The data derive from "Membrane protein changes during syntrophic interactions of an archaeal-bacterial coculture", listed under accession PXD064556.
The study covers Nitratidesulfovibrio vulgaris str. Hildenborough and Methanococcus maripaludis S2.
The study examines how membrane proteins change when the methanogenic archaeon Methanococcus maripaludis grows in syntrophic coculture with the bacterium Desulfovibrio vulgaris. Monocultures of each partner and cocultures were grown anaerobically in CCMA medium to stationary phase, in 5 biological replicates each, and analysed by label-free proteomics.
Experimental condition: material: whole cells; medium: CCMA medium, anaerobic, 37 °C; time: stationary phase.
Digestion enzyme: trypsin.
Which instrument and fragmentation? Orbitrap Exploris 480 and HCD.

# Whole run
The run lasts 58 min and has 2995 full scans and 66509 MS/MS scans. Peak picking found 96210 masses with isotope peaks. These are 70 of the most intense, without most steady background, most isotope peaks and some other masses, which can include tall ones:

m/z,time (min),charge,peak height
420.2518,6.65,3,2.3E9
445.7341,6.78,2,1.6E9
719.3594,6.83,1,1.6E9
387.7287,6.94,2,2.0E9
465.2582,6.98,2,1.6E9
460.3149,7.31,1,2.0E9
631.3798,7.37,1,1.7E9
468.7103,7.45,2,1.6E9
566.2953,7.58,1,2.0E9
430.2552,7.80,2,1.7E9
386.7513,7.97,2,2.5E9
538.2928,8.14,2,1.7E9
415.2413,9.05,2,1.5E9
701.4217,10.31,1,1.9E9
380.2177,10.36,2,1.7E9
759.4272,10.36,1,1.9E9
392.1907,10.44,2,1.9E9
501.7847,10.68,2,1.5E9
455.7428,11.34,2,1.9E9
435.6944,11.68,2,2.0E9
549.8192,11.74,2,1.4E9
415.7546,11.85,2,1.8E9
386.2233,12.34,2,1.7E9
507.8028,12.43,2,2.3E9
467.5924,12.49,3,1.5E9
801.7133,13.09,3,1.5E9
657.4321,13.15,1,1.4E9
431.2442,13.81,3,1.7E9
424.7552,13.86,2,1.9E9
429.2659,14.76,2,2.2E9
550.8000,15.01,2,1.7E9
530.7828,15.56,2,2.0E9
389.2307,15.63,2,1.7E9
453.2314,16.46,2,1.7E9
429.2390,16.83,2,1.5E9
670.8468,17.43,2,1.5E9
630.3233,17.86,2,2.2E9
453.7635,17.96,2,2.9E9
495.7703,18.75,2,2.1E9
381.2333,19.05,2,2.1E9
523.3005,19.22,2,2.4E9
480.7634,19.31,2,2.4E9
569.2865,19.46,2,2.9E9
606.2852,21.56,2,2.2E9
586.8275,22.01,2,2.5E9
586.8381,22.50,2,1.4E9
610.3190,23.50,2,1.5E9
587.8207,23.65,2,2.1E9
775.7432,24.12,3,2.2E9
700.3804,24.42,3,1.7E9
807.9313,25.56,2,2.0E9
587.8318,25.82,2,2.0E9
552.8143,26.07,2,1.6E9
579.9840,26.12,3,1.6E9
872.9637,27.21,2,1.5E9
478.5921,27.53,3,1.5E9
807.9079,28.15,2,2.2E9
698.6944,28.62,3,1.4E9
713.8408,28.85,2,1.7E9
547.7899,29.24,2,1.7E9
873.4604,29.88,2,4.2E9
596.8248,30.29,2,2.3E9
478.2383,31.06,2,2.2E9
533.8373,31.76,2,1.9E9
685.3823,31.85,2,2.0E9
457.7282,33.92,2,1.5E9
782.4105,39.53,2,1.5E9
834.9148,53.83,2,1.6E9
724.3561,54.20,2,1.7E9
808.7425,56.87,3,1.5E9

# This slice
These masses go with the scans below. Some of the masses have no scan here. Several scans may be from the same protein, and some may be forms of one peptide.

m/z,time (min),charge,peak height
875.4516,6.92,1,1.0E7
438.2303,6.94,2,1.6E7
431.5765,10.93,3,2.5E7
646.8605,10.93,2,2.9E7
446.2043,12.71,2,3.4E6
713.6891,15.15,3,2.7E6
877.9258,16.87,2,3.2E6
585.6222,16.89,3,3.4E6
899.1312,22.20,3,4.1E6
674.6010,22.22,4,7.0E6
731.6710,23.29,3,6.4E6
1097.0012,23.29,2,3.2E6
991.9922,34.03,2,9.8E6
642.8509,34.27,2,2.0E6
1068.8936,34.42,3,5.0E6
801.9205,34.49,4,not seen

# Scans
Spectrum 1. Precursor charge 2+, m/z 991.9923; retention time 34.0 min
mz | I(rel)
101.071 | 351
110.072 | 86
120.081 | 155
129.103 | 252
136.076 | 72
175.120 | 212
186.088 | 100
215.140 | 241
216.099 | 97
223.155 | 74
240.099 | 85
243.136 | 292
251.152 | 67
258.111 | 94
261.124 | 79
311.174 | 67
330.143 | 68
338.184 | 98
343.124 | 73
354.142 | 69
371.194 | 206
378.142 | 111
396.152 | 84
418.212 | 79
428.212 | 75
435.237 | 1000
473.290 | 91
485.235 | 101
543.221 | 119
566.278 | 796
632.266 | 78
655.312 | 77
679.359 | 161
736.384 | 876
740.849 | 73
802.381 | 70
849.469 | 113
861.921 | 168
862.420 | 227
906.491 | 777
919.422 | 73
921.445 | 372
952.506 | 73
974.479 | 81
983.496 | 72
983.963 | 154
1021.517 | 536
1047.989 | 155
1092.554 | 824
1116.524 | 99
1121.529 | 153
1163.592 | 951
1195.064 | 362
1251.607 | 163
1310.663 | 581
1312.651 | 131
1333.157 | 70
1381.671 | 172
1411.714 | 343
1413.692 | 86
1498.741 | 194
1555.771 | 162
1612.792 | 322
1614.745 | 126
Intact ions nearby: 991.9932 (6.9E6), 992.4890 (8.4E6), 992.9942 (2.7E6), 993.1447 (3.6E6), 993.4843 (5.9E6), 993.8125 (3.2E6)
Interpreted peaks: imm(Q) at 101.071, imm(F) at 120.081, imm(Y) at 136.076, y1 at 175.120, internal QG at 186.088, a2 at 215.140, internal EQ-H2O at 240.099, b2 at 243.136, internal EQ at 258.111, internal PY at 261.124, internal QGGS at 330.143, y2 at 338.184, b3 at 371.194, y3-NH3 at 418.212, b4 at 428.212, y3 at 435.237, b5 at 485.235, y4 at 566.278, b7-H2O at 655.312, y5 at 679.359, y6 at 736.384, b8-H2O at 802.381, y7 at 849.469, y17-H2O^2 at 861.921, y17-NH3^2 at 862.420, y8 at 906.491, y9 at 1021.517, y10 at 1092.554, y11 at 1163.592, y12 at 1310.663, y13 at 1411.714, y14 at 1498.741, y15 at 1555.771, y16 at 1612.792
First choice: LEQGGSTFAADGIGIMPYR (very high, 99%)
From: Cytochrome c family protein (DVU_2483, Q728W9, Nitratidesulfovibrio vulgaris)

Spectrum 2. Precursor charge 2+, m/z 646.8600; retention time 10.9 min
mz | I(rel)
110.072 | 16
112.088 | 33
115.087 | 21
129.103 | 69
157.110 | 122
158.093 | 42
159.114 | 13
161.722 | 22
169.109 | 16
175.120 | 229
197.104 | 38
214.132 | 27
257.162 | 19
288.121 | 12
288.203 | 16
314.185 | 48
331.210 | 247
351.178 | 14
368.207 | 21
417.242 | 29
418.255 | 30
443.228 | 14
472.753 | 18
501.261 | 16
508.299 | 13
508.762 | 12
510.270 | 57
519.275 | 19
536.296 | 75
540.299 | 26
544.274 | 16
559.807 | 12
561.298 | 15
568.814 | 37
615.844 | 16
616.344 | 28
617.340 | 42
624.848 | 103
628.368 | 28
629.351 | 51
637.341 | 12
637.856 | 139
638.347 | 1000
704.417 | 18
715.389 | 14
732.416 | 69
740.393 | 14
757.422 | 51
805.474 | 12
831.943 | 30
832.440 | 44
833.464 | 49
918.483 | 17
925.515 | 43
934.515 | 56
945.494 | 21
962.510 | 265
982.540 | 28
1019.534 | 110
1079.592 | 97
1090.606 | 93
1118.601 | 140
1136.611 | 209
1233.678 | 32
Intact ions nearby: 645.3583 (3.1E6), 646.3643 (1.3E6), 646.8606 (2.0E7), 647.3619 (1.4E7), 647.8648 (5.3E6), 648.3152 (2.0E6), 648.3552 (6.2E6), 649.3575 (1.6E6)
Interpreted peaks: imm(R-NH3) at 112.088, y1-H2O at 157.110, y1-NH3 at 158.093, y1 at 175.120, b2-NH3 at 197.104, b2 at 214.132, y2-NH3 at 257.162, internal TEG at 288.121, y3-NH3 at 314.185, y3 at 331.210, b4-NH3 at 351.178, b4 at 368.207, b9^2 at 417.242, y4-NH3 at 443.228, b10-H2O^2 at 472.753, b11-H2O^2 at 501.261, a6 at 508.299, b11^2 at 510.270, b6-NH3 at 519.275, b6 at 536.296, y11^2 at 540.299, y5-NH3 at 544.274, b12^2 at 559.807, y5 at 561.298, y12^2 at 568.814, parent-H2O^2 at 637.856, parent-NH3^2 at 638.347, b8-NH3 at 715.389, b8 at 732.416, y7-NH3 at 740.393, y7 at 757.422, a9 at 805.474, b9 at 833.464, y9 at 925.515, a10 at 934.515, b10-NH3 at 945.494, b10 at 962.510, y10 at 982.540, b11 at 1019.534, y11 at 1079.592, a12 at 1090.606, b12 at 1118.601, y12 at 1136.611
First choice: RGPGPAPVTEGVR (very high, 99%)
From: Cytochrome c family protein (DVU_2483, Q728W9, Nitratidesulfovibrio vulgaris)

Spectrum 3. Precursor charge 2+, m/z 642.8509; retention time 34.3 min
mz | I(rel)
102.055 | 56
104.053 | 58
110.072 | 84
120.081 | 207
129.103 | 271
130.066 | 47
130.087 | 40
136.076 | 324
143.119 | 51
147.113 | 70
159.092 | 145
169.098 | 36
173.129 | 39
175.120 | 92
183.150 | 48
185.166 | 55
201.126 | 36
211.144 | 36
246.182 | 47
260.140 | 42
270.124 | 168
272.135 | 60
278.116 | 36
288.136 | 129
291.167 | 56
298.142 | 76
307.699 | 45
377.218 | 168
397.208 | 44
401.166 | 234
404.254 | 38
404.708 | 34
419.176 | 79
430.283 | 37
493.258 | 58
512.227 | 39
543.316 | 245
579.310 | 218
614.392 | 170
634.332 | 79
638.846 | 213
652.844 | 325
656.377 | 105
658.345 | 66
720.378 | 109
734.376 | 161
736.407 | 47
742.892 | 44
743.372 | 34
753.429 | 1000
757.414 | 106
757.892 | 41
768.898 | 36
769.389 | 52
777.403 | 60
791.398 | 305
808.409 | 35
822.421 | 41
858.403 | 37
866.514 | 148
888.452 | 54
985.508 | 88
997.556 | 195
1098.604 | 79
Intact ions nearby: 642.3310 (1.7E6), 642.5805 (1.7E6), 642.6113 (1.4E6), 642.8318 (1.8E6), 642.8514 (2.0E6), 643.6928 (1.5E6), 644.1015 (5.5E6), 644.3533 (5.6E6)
Interpreted peaks: imm(E) at 102.055, imm(M) at 104.053, imm(W) at 159.092, y1 at 175.120, a2 at 260.140, b2-H2O at 270.124, b2 at 288.136, internal PEA at 298.142, y7^2 at 377.218, b3-H2O at 401.166, b3 at 419.176, y4 at 430.283, parent-NH3^2 at 634.332, y6 at 656.377, y7-NH3 at 736.407, y7 at 753.429, y8 at 866.514, y9 at 997.556, y10 at 1098.604
First choice: WTMLPPEAALR (high, 90%)
From: Cytochrome c family protein (DVU_2483, Q728W9, Nitratidesulfovibrio vulgaris)
Another precursor seems to contribute: RDGRPLEYIGFYNPMVDPAEVK (4+), giving y1 at 147.113, y2 at 246.182, b2 at 272.135, y5 at 543.316, y6 at 658.345, y7 at 757.414, y8 at 888.452, y9 at 985.508

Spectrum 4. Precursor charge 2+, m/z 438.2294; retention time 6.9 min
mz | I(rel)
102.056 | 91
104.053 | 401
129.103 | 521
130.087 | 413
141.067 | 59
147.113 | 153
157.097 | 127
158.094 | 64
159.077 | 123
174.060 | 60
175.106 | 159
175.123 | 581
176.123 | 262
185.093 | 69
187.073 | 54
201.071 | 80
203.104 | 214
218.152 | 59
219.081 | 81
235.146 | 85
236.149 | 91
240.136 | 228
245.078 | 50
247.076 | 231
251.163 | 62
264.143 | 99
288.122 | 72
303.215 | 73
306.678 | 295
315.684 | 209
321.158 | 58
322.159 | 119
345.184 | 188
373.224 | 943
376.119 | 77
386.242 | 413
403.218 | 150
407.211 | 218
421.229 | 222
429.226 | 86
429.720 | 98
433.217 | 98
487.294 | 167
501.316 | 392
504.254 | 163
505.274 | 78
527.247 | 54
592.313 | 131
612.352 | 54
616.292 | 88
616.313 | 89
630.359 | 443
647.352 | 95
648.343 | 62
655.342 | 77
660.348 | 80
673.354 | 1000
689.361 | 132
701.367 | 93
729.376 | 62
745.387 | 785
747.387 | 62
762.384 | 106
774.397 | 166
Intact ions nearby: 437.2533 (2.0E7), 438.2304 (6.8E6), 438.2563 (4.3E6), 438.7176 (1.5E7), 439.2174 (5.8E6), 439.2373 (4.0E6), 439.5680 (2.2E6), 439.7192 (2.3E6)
Interpreted peaks: imm(E) at 102.056, y1-H2O at 129.103, y1-NH3 at 130.087, y1 at 147.113, a2 at 175.106, b2-H2O at 185.093, b2 at 203.104, y2 at 218.152, y5-H2O^2 at 235.146, internal PAA at 240.136, internal TGE at 288.122, y4 at 386.242, parent-H2O^2 at 429.226, parent-NH3^2 at 429.720, y5 at 487.294, y7-H2O at 655.342, y7 at 673.354, y8 at 774.397
First choice: TTGETPAAK (very high, 99%)
From: Cytochrome c family protein (DVU_2483, Q728W9, Nitratidesulfovibrio vulgaris)
Another precursor seems to contribute: MDEKPTR (2+), giving b2 at 247.076, y3 at 373.224, b3 at 376.119, y4 at 501.316, y5 at 630.359, y6 at 745.387

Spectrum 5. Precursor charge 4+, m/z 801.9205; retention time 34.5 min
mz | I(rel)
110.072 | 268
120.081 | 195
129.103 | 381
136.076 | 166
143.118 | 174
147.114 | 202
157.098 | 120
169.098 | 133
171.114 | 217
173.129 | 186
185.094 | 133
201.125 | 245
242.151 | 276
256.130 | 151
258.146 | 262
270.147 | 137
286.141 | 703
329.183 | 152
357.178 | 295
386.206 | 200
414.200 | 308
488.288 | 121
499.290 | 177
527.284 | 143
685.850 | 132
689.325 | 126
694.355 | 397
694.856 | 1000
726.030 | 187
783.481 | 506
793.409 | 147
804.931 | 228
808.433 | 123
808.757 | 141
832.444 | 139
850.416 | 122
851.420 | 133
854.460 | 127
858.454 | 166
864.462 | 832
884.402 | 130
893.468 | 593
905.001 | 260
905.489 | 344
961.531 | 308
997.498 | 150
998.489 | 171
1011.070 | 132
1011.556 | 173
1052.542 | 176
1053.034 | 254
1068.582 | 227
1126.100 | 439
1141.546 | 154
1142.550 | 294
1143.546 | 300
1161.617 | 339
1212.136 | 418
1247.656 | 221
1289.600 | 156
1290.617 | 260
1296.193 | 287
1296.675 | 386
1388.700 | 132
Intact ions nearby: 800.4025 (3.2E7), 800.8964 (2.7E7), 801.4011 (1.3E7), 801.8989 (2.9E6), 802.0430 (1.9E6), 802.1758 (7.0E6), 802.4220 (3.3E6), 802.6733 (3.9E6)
Interpreted peaks: imm(H) at 110.072, y1-H2O at 129.103, internal GL-CO at 143.118, y1 at 147.114, internal SP-CO at 157.098, internal PA at 169.098, internal GL at 171.114, internal SP at 185.094, y2-NH3 at 201.125, internal GLA at 242.151, internal SPA at 256.130, a3 at 258.146, internal PAT at 270.147, b3 at 286.141, a4 at 329.183, b4 at 357.178, a5 at 386.206, b5 at 414.200, y5 at 488.288, a6 at 499.290, b6 at 527.284, y15^2 at 804.931, y23^3 at 808.433, y16^2 at 854.460, b18-H2O^2 at 858.454, y25^3 at 864.462, y26^3 at 893.468, y17^2 at 905.001, y18^2 at 961.531, y19^2 at 1011.070, y30^3 at 1011.556, y20^2 at 1068.582, y21^2 at 1126.100, y22^2 at 1161.617, y23^2 at 1212.136, y24^2 at 1247.656, y25^2 at 1296.193
First choice: DGLAGISPATADDVLTVHDRINGTDLVAQAAK (very high, 99%)
From: Cytochrome c family protein (DVU_2483, Q728W9, Nitratidesulfovibrio vulgaris)

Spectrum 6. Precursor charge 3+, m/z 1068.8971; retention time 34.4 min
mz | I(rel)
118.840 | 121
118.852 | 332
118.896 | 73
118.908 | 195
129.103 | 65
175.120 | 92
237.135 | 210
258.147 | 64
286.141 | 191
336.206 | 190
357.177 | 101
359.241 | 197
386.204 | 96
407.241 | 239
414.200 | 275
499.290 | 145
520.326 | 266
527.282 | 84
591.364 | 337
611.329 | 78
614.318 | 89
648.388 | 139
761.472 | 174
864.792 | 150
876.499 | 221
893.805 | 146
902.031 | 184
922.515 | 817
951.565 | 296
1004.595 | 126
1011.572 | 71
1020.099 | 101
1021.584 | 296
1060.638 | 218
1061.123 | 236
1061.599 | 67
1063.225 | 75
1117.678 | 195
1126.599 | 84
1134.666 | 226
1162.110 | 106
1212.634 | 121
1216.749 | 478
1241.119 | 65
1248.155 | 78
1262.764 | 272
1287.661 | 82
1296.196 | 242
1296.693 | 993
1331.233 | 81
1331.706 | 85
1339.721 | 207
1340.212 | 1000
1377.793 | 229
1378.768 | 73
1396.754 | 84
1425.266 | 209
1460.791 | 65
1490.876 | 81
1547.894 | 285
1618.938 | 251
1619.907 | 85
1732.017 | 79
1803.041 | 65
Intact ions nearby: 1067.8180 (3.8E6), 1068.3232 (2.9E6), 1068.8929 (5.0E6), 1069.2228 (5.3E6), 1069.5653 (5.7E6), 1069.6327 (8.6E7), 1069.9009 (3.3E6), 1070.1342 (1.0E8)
Same neutral mass as scan 5, at another charge and at about the same time. The peaks in common include scan 5's b3, b4, b5, b6 and y25^2.
Interpreted peaks: y1-H2O at 129.103, a3 at 258.147, b3 at 286.141, b4 at 357.177, a5 at 386.204, b5 at 414.200, a6 at 499.290, b6 at 527.282, b7 at 614.318, parent-NH3^3 at 1063.225, y25-NH3^2 at 1287.661, y25^2 at 1296.196, y13-NH3 at 1339.721
First choice: DGLAGISPATADDVLTVHDRINGTDLVAQAAK (low, 60%) / another sequence or form (low, 40%)
From: Cytochrome c family protein (DVU_2483, Q728W9, Nitratidesulfovibrio vulgaris), if the peptide is right

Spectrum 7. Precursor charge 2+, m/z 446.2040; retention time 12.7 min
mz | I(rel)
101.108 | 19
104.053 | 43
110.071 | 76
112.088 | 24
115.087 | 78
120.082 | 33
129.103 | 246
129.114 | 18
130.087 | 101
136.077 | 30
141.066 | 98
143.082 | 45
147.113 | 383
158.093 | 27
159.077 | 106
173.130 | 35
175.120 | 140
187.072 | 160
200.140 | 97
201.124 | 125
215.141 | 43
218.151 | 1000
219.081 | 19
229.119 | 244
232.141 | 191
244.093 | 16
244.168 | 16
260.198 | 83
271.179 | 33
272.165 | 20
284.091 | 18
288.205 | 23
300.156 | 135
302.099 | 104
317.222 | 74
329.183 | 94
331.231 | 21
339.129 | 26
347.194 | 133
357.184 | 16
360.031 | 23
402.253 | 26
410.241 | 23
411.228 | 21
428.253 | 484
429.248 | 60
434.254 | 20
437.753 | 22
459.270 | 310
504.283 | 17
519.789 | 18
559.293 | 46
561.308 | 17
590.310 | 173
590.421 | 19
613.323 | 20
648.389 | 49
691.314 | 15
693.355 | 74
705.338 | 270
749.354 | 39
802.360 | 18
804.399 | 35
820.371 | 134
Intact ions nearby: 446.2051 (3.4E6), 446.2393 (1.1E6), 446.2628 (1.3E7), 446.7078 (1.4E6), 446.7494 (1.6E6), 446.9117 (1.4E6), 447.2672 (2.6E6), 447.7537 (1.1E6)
Interpreted peaks: imm(M) at 104.053, imm(R-NH3) at 112.088, imm(R) at 129.114, y1-NH3 at 158.093, a2 at 159.077, y1 at 175.120, b2 at 187.072, y2-NH3 at 271.179, b3-H2O at 284.091, y2 at 288.205, b3 at 302.099, y4 at 459.270, y5 at 590.310, y6 at 705.338, y7-H2O at 802.360, y7 at 820.371
First choice: ADDMGNLR (very high, 99%)
From: Cytochrome c family protein (DVU_2483, Q728W9, Nitratidesulfovibrio vulgaris)

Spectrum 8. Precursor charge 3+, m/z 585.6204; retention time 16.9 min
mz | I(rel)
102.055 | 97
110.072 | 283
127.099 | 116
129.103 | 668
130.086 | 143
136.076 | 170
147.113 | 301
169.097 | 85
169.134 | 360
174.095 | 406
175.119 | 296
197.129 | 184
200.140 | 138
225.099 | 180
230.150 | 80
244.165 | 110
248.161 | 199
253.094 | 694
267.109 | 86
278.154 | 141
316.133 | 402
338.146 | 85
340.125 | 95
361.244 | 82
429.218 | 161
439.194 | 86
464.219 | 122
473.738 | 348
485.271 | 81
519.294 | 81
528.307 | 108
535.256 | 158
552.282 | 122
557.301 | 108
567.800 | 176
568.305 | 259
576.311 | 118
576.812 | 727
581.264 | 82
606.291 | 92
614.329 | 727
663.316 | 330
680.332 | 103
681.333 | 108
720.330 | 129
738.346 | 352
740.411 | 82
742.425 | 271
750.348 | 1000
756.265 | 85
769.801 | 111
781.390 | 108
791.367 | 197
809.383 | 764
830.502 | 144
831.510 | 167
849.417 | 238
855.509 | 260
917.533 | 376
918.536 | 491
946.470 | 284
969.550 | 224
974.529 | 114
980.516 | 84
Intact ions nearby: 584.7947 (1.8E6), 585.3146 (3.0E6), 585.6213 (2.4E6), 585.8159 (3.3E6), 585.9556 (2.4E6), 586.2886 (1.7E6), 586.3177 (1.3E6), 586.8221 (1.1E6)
Interpreted peaks: a1 at 102.055, imm(H) at 110.072, y1-H2O at 129.103, y1-NH3 at 130.086, y1 at 147.113, b2 at 267.109, y2 at 278.154, b3 at 338.146, b4 at 439.194, y4 at 464.219, y10^2 at 473.738, y5 at 535.256, b5 at 552.282, y6 at 606.291, y7 at 663.316, b7-H2O at 720.330, b7 at 738.346, y8 at 750.348, a8 at 781.390, b8-H2O at 791.367, b8 at 809.383, y9 at 849.417, y10 at 946.470
First choice: EHATLEGAPVSGAAGEMK (very high, 99%)
From: Cytochrome c family protein (DVU_2483, Q728W9, Nitratidesulfovibrio vulgaris)
Another precursor seems to contribute: DHSGALVEITK (2+), giving y2 at 248.161, b2 at 253.094, b3 at 340.125, y3 at 361.244, y8 at 830.502, y9 at 917.533

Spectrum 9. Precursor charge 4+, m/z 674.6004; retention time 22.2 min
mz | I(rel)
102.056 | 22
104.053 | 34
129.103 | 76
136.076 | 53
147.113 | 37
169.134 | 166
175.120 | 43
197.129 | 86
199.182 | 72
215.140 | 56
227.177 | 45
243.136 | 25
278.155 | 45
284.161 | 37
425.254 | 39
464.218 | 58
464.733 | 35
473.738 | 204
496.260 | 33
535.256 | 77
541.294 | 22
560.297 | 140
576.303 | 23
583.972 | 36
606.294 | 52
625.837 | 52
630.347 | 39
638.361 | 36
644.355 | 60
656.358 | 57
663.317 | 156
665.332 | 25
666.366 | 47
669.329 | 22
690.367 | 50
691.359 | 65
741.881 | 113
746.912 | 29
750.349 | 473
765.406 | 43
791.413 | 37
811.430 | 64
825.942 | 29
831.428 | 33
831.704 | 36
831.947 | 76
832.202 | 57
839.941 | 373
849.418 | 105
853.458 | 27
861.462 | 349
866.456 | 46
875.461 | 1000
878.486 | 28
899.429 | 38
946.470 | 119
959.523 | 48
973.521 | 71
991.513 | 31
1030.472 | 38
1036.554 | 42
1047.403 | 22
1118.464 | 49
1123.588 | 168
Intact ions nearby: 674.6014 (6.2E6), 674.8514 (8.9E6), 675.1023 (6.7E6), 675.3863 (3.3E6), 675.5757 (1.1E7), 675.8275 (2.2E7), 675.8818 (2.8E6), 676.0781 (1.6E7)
Compared with scan 8, this peptide measures about 940.53 Da heavier. The peaks in common include that scan's y4, y5, y6, y7, y8, y9, y10 and y10^2.
Interpreted peaks: imm(E) at 102.056, imm(M) at 104.053, y1-H2O at 129.103, y1 at 147.113, b2-H2O at 197.129, b2 at 215.140, internal LE at 243.136, y2 at 278.155, internal PVS at 284.161, y4 at 464.218, y10-H2O^2 at 464.733, y10^2 at 473.738, y5 at 535.256, b13^3 at 541.294, b14^3 at 560.297, b15^3 at 583.972, y6 at 606.294, y7 at 663.317, b11^2 at 690.367, b12^2 at 746.912, y8 at 750.349, b13^2 at 811.430, b14-NH3^2 at 831.428, b14^2 at 839.941, y9 at 849.418, b15-H2O^2 at 866.456, b15^2 at 875.461, y10 at 946.470, b17^2 at 973.521
First choice: ITWRVEREHATLEGAPVSGAAGEMK (very high, 99%)
From: Cytochrome c family protein (DVU_2483, Q728W9, Nitratidesulfovibrio vulgaris)
Another precursor seems to contribute: ILSGTISTESTLK (2+), giving b2 at 227.177, y7 at 765.406, y8 at 878.486, y10 at 1036.554, y11 at 1123.588

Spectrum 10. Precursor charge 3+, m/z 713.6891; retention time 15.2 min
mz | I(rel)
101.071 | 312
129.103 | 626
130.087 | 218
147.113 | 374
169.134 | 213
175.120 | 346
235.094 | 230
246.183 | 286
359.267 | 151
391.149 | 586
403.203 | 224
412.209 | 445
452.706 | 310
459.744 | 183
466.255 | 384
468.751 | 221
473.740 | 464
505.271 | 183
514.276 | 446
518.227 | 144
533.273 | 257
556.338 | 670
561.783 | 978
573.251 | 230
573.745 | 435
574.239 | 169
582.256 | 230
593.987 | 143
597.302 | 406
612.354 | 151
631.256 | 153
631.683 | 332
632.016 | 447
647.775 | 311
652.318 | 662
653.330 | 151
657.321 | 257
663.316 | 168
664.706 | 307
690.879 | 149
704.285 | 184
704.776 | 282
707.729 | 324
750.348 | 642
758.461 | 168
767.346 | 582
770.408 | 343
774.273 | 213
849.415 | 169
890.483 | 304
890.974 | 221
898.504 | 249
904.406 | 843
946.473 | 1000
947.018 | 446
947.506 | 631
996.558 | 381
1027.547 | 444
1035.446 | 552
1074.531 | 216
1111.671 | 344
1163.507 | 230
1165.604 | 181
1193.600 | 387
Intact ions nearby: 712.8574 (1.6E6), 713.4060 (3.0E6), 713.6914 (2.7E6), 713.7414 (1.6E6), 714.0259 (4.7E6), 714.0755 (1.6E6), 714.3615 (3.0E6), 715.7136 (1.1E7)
Compared with scan 8, the neutral mass is about 384.21 Da heavier. Shared peaks include that scan's y1, y7, y8, y9, y10 and y10^2. Shifted by that mass: that scan's b8 to 1193.600 (b11 here).
Interpreted peaks: y1-H2O at 129.103, y1-NH3 at 130.087, y1 at 147.113, b7-H2O^2 at 403.203, b7^2 at 412.209, b8-H2O^2 at 459.744, b8^2 at 468.751, y10^2 at 473.740, y5-NH3 at 518.227, b9^2 at 533.273, b10^2 at 561.783, b11^2 at 597.302, y7 at 663.316, y8 at 750.348, y9 at 849.415, y10 at 946.473, y12 at 1074.531, a11 at 1165.604, b11 at 1193.600
First choice: VEREHATLEGAPVSGAAGEMK (high, 90%)
From: Cytochrome c family protein (DVU_2483, Q728W9, Nitratidesulfovibrio vulgaris)
Another precursor seems to contribute: RIEEELKEPQKHYVLVK (3+), giving y2 at 246.183, y3 at 359.267, b5 at 657.321, y6 at 758.461, b6 at 770.408, b7 at 898.504, b8 at 1027.547, y9 at 1111.671

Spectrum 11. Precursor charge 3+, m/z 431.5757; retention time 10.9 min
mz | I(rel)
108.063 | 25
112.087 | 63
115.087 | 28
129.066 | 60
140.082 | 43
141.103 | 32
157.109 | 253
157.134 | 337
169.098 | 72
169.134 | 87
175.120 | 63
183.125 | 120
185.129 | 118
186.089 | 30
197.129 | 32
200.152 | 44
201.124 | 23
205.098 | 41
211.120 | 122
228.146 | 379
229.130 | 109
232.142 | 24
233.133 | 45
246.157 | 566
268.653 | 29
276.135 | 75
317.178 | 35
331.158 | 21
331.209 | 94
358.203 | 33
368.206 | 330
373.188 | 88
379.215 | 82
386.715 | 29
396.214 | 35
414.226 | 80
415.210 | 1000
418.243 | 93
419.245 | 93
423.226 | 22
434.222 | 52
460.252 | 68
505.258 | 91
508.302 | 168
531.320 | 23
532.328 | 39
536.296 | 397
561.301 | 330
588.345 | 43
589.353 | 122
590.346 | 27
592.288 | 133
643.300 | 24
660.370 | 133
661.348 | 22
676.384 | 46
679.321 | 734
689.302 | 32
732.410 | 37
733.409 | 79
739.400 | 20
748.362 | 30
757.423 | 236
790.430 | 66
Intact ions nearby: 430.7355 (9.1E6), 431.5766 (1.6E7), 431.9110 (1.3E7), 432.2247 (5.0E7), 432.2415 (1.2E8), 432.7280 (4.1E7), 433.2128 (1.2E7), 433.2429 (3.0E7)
Same neutral mass as scan 2, at another charge and at about the same time. Shared peaks include that scan's b4, b6, y1, y3, y5 and y7.
Interpreted peaks: imm(R-NH3) at 112.087, y1-H2O at 157.109, y1 at 175.120, b5^2 at 233.133, b6^2 at 268.653, b7^2 at 317.178, y3 at 331.209, b8-NH3^2 at 358.203, b4 at 368.206, y7^2 at 379.215, y4 at 460.252, a6 at 508.302, b6 at 536.296, y5 at 561.301, y6 at 660.370, y7 at 757.423
First choice: RGPGPAPVTEGVR (very high, 99%)
From: Cytochrome c family protein (DVU_2483, Q728W9, Nitratidesulfovibrio vulgaris)
Another precursor seems to contribute: ALSSAMQR (2+), giving b2 at 185.129, y3 at 434.222, y4 at 505.258, y5 at 592.288, y6 at 679.321

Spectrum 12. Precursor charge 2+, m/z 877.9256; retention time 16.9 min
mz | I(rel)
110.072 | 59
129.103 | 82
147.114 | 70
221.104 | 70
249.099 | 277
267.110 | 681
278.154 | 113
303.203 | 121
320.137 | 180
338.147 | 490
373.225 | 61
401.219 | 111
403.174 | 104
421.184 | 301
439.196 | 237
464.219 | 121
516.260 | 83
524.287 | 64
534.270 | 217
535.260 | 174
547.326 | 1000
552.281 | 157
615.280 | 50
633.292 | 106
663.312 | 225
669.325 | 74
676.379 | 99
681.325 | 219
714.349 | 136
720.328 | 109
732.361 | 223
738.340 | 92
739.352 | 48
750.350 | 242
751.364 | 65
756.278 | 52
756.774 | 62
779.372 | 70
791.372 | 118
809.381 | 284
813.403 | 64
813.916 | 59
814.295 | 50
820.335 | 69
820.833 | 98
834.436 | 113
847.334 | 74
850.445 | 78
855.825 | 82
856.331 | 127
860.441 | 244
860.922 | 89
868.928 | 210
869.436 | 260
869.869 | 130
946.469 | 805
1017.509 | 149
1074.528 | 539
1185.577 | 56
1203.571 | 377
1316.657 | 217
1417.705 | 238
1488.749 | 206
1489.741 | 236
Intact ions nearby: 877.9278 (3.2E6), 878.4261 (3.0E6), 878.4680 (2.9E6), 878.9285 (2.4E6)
Same neutral mass as scan 8, in a different charge state and at about the same time. The peaks in common include scan 8's b8, y1, y2, y4, y5, y7, y8 and y10.
Interpreted peaks: imm(H) at 110.072, y1-H2O at 129.103, y1 at 147.114, b2-H2O at 249.099, b2 at 267.110, y2 at 278.154, b3-H2O at 320.137, b3 at 338.147, b4-H2O at 421.184, b4 at 439.196, y4 at 464.219, a5 at 524.287, b5-H2O at 534.270, y5 at 535.260, b5 at 552.281, y7 at 663.312, b6 at 681.325, b7-H2O at 720.328, b7 at 738.340, b16^2 at 739.352, y8 at 750.350, b8-H2O at 791.372, b8 at 809.381, y17^2 at 813.403, parent-H2O^2 at 868.928, parent-H2O^2 13C at 869.436, y10 at 946.469, y11 at 1017.509, y12 at 1074.528, y13 at 1203.571, y14 at 1316.657, y15 at 1417.705, y16 at 1488.749, y16 13C at 1489.741
First choice: EHATLEGAPVSGAAGEMK (very high, 99%)
From: Cytochrome c family protein (DVU_2483, Q728W9, Nitratidesulfovibrio vulgaris)

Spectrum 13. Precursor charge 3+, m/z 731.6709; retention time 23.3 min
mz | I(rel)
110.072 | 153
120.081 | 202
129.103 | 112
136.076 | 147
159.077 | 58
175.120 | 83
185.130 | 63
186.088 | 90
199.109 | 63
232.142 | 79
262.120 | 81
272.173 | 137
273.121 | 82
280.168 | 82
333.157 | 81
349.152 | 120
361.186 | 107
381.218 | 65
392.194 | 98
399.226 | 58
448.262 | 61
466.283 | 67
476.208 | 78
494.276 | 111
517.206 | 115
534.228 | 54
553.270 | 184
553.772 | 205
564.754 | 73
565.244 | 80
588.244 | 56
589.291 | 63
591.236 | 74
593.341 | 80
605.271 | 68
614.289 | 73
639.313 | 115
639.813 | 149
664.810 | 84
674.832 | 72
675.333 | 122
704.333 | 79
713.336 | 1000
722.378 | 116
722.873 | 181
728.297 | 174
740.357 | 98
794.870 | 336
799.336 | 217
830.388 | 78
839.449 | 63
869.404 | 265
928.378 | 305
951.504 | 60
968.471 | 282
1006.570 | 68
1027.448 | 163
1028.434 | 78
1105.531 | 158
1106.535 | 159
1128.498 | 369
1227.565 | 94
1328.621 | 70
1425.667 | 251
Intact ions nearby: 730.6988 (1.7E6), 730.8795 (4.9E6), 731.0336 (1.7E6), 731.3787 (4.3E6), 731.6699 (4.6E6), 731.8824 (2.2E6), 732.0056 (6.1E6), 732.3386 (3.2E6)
Interpreted peaks: imm(H) at 110.072, imm(F) at 120.081, imm(Y) at 136.076, b2 at 159.077, y1 at 175.120, internal NA at 186.088, internal PT at 199.109, y2 at 232.142, internal FN at 262.120, b4 at 273.121, internal FNA at 333.157, internal NAY at 349.152, y3 at 361.186, internal PTVT at 399.226, y4 at 476.208, b6-NH3 at 517.206, b6 at 534.228, y10^2 at 564.754, b7-NH3 at 588.244, y5 at 591.236, b7 at 605.271, y11^2 at 614.289, y12^2 at 664.810, y13-H2O^2 at 704.333, y13^2 at 713.336, y6 at 728.297, y14^2 at 794.870, y7 at 799.336, y15^2 at 830.388, y8 at 928.378, y9 at 1027.448, y10 at 1128.498, y11 at 1227.565, y12 at 1328.621, y13 at 1425.667
First choice: ASGGFNAYPTVTVEAHDDEGR (very high, 99%)
From: Cytochrome c family protein (DVU_2483, Q728W9, Nitratidesulfovibrio vulgaris)

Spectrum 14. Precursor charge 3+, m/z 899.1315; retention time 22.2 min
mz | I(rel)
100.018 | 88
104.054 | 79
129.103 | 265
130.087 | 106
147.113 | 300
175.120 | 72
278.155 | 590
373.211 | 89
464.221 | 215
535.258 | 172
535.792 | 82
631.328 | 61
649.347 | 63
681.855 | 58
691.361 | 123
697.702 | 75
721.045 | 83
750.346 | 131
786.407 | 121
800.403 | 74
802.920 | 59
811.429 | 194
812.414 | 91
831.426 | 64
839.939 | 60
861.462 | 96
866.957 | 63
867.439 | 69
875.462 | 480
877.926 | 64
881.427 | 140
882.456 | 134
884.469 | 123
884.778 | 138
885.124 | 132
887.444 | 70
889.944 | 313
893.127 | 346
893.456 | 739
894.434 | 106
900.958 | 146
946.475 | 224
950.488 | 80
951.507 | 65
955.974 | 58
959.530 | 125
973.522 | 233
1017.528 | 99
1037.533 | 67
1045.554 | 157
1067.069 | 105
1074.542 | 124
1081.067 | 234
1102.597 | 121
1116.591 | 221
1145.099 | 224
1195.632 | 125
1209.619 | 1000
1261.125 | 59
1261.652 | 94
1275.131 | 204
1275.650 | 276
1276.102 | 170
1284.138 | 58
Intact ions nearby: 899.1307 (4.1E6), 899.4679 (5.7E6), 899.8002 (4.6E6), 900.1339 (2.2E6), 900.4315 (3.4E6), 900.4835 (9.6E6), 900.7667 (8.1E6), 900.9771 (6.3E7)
The same neutral mass as scan 9, in a different charge state and at about the same time. Recurring here: that scan's b15^2, b17^2, y1, y2, y4, y5, y8 and y10.
Interpreted peaks: imm(M) at 104.054, y1-H2O at 129.103, y1-NH3 at 130.087, y1 at 147.113, y2 at 278.155, y4 at 464.221, y5 at 535.258, b8^2 at 535.792, b10-NH3^2 at 631.328, b11-NH3^2 at 681.855, y8 at 750.346, b13-NH3^2 at 802.920, b13^2 at 811.429, b14-NH3^2 at 831.426, b14^2 at 839.939, b15-NH3^2 at 866.957, b15^2 at 875.462, y18^2 at 877.926, parent-H2O^3 at 893.127, parent-NH3^3 at 893.456, y10 at 946.475, y19^2 at 955.974, b17^2 at 973.522, b19^2 at 1045.554, y12 at 1074.542, b20^2 at 1081.067, b21^2 at 1116.591, b22^2 at 1145.099, b23^2 at 1209.619, b10-NH3 at 1261.652, b24^2 at 1275.131
First choice: ITWRVEREHATLEGAPVSGAAGEMK (very high, 99%)
From: Cytochrome c family protein (DVU_2483, Q728W9, Nitratidesulfovibrio vulgaris)

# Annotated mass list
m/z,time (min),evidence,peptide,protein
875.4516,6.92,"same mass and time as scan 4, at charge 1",TTGETPAAK,Cytochrome c family protein (Q728W9)
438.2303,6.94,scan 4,TTGETPAAK,Cytochrome c family protein (Q728W9)
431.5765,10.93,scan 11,RGPGPAPVTEGVR,Cytochrome c family protein (Q728W9)
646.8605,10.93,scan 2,RGPGPAPVTEGVR,Cytochrome c family protein (Q728W9)
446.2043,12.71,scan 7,ADDMGNLR,Cytochrome c family protein (Q728W9)
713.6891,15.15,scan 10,VEREHATLEGAPVSGAAGEMK,Cytochrome c family protein (Q728W9)
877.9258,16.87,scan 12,EHATLEGAPVSGAAGEMK,Cytochrome c family protein (Q728W9)
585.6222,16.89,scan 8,EHATLEGAPVSGAAGEMK,Cytochrome c family protein (Q728W9)
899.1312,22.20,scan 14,ITWRVEREHATLEGAPVSGAAGEMK,Cytochrome c family protein (Q728W9)
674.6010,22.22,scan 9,ITWRVEREHATLEGAPVSGAAGEMK,Cytochrome c family protein (Q728W9)
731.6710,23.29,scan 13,ASGGFNAYPTVTVEAHDDEGR,Cytochrome c family protein (Q728W9)
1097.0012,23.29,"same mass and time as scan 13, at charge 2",ASGGFNAYPTVTVEAHDDEGR,Cytochrome c family protein (Q728W9)
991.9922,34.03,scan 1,LEQGGSTFAADGIGIMPYR,Cytochrome c family protein (Q728W9)
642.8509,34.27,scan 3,WTMLPPEAALR,Cytochrome c family protein (Q728W9)
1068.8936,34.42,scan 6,DGLAGISPATADDVLTVHDRINGTDLVAQAAK (uncertain),"Cytochrome c family protein (Q728W9), if the peptide is right"
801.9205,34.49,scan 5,DGLAGISPATADDVLTVHDRINGTDLVAQAAK,Cytochrome c family protein (Q728W9)

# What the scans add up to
- Scans 1, 2, 3, 4, 5, 7, 8, 9, 10, 11, 12, 13 and 14: 10 peptides of Cytochrome c family protein (DVU_2483, Q728W9, Nitratidesulfovibrio vulgaris). These scans cover residues 39-47, 95-105, 111-188, 216-247 and 402-409 of its 581 residues. Scan 6 may belong here too.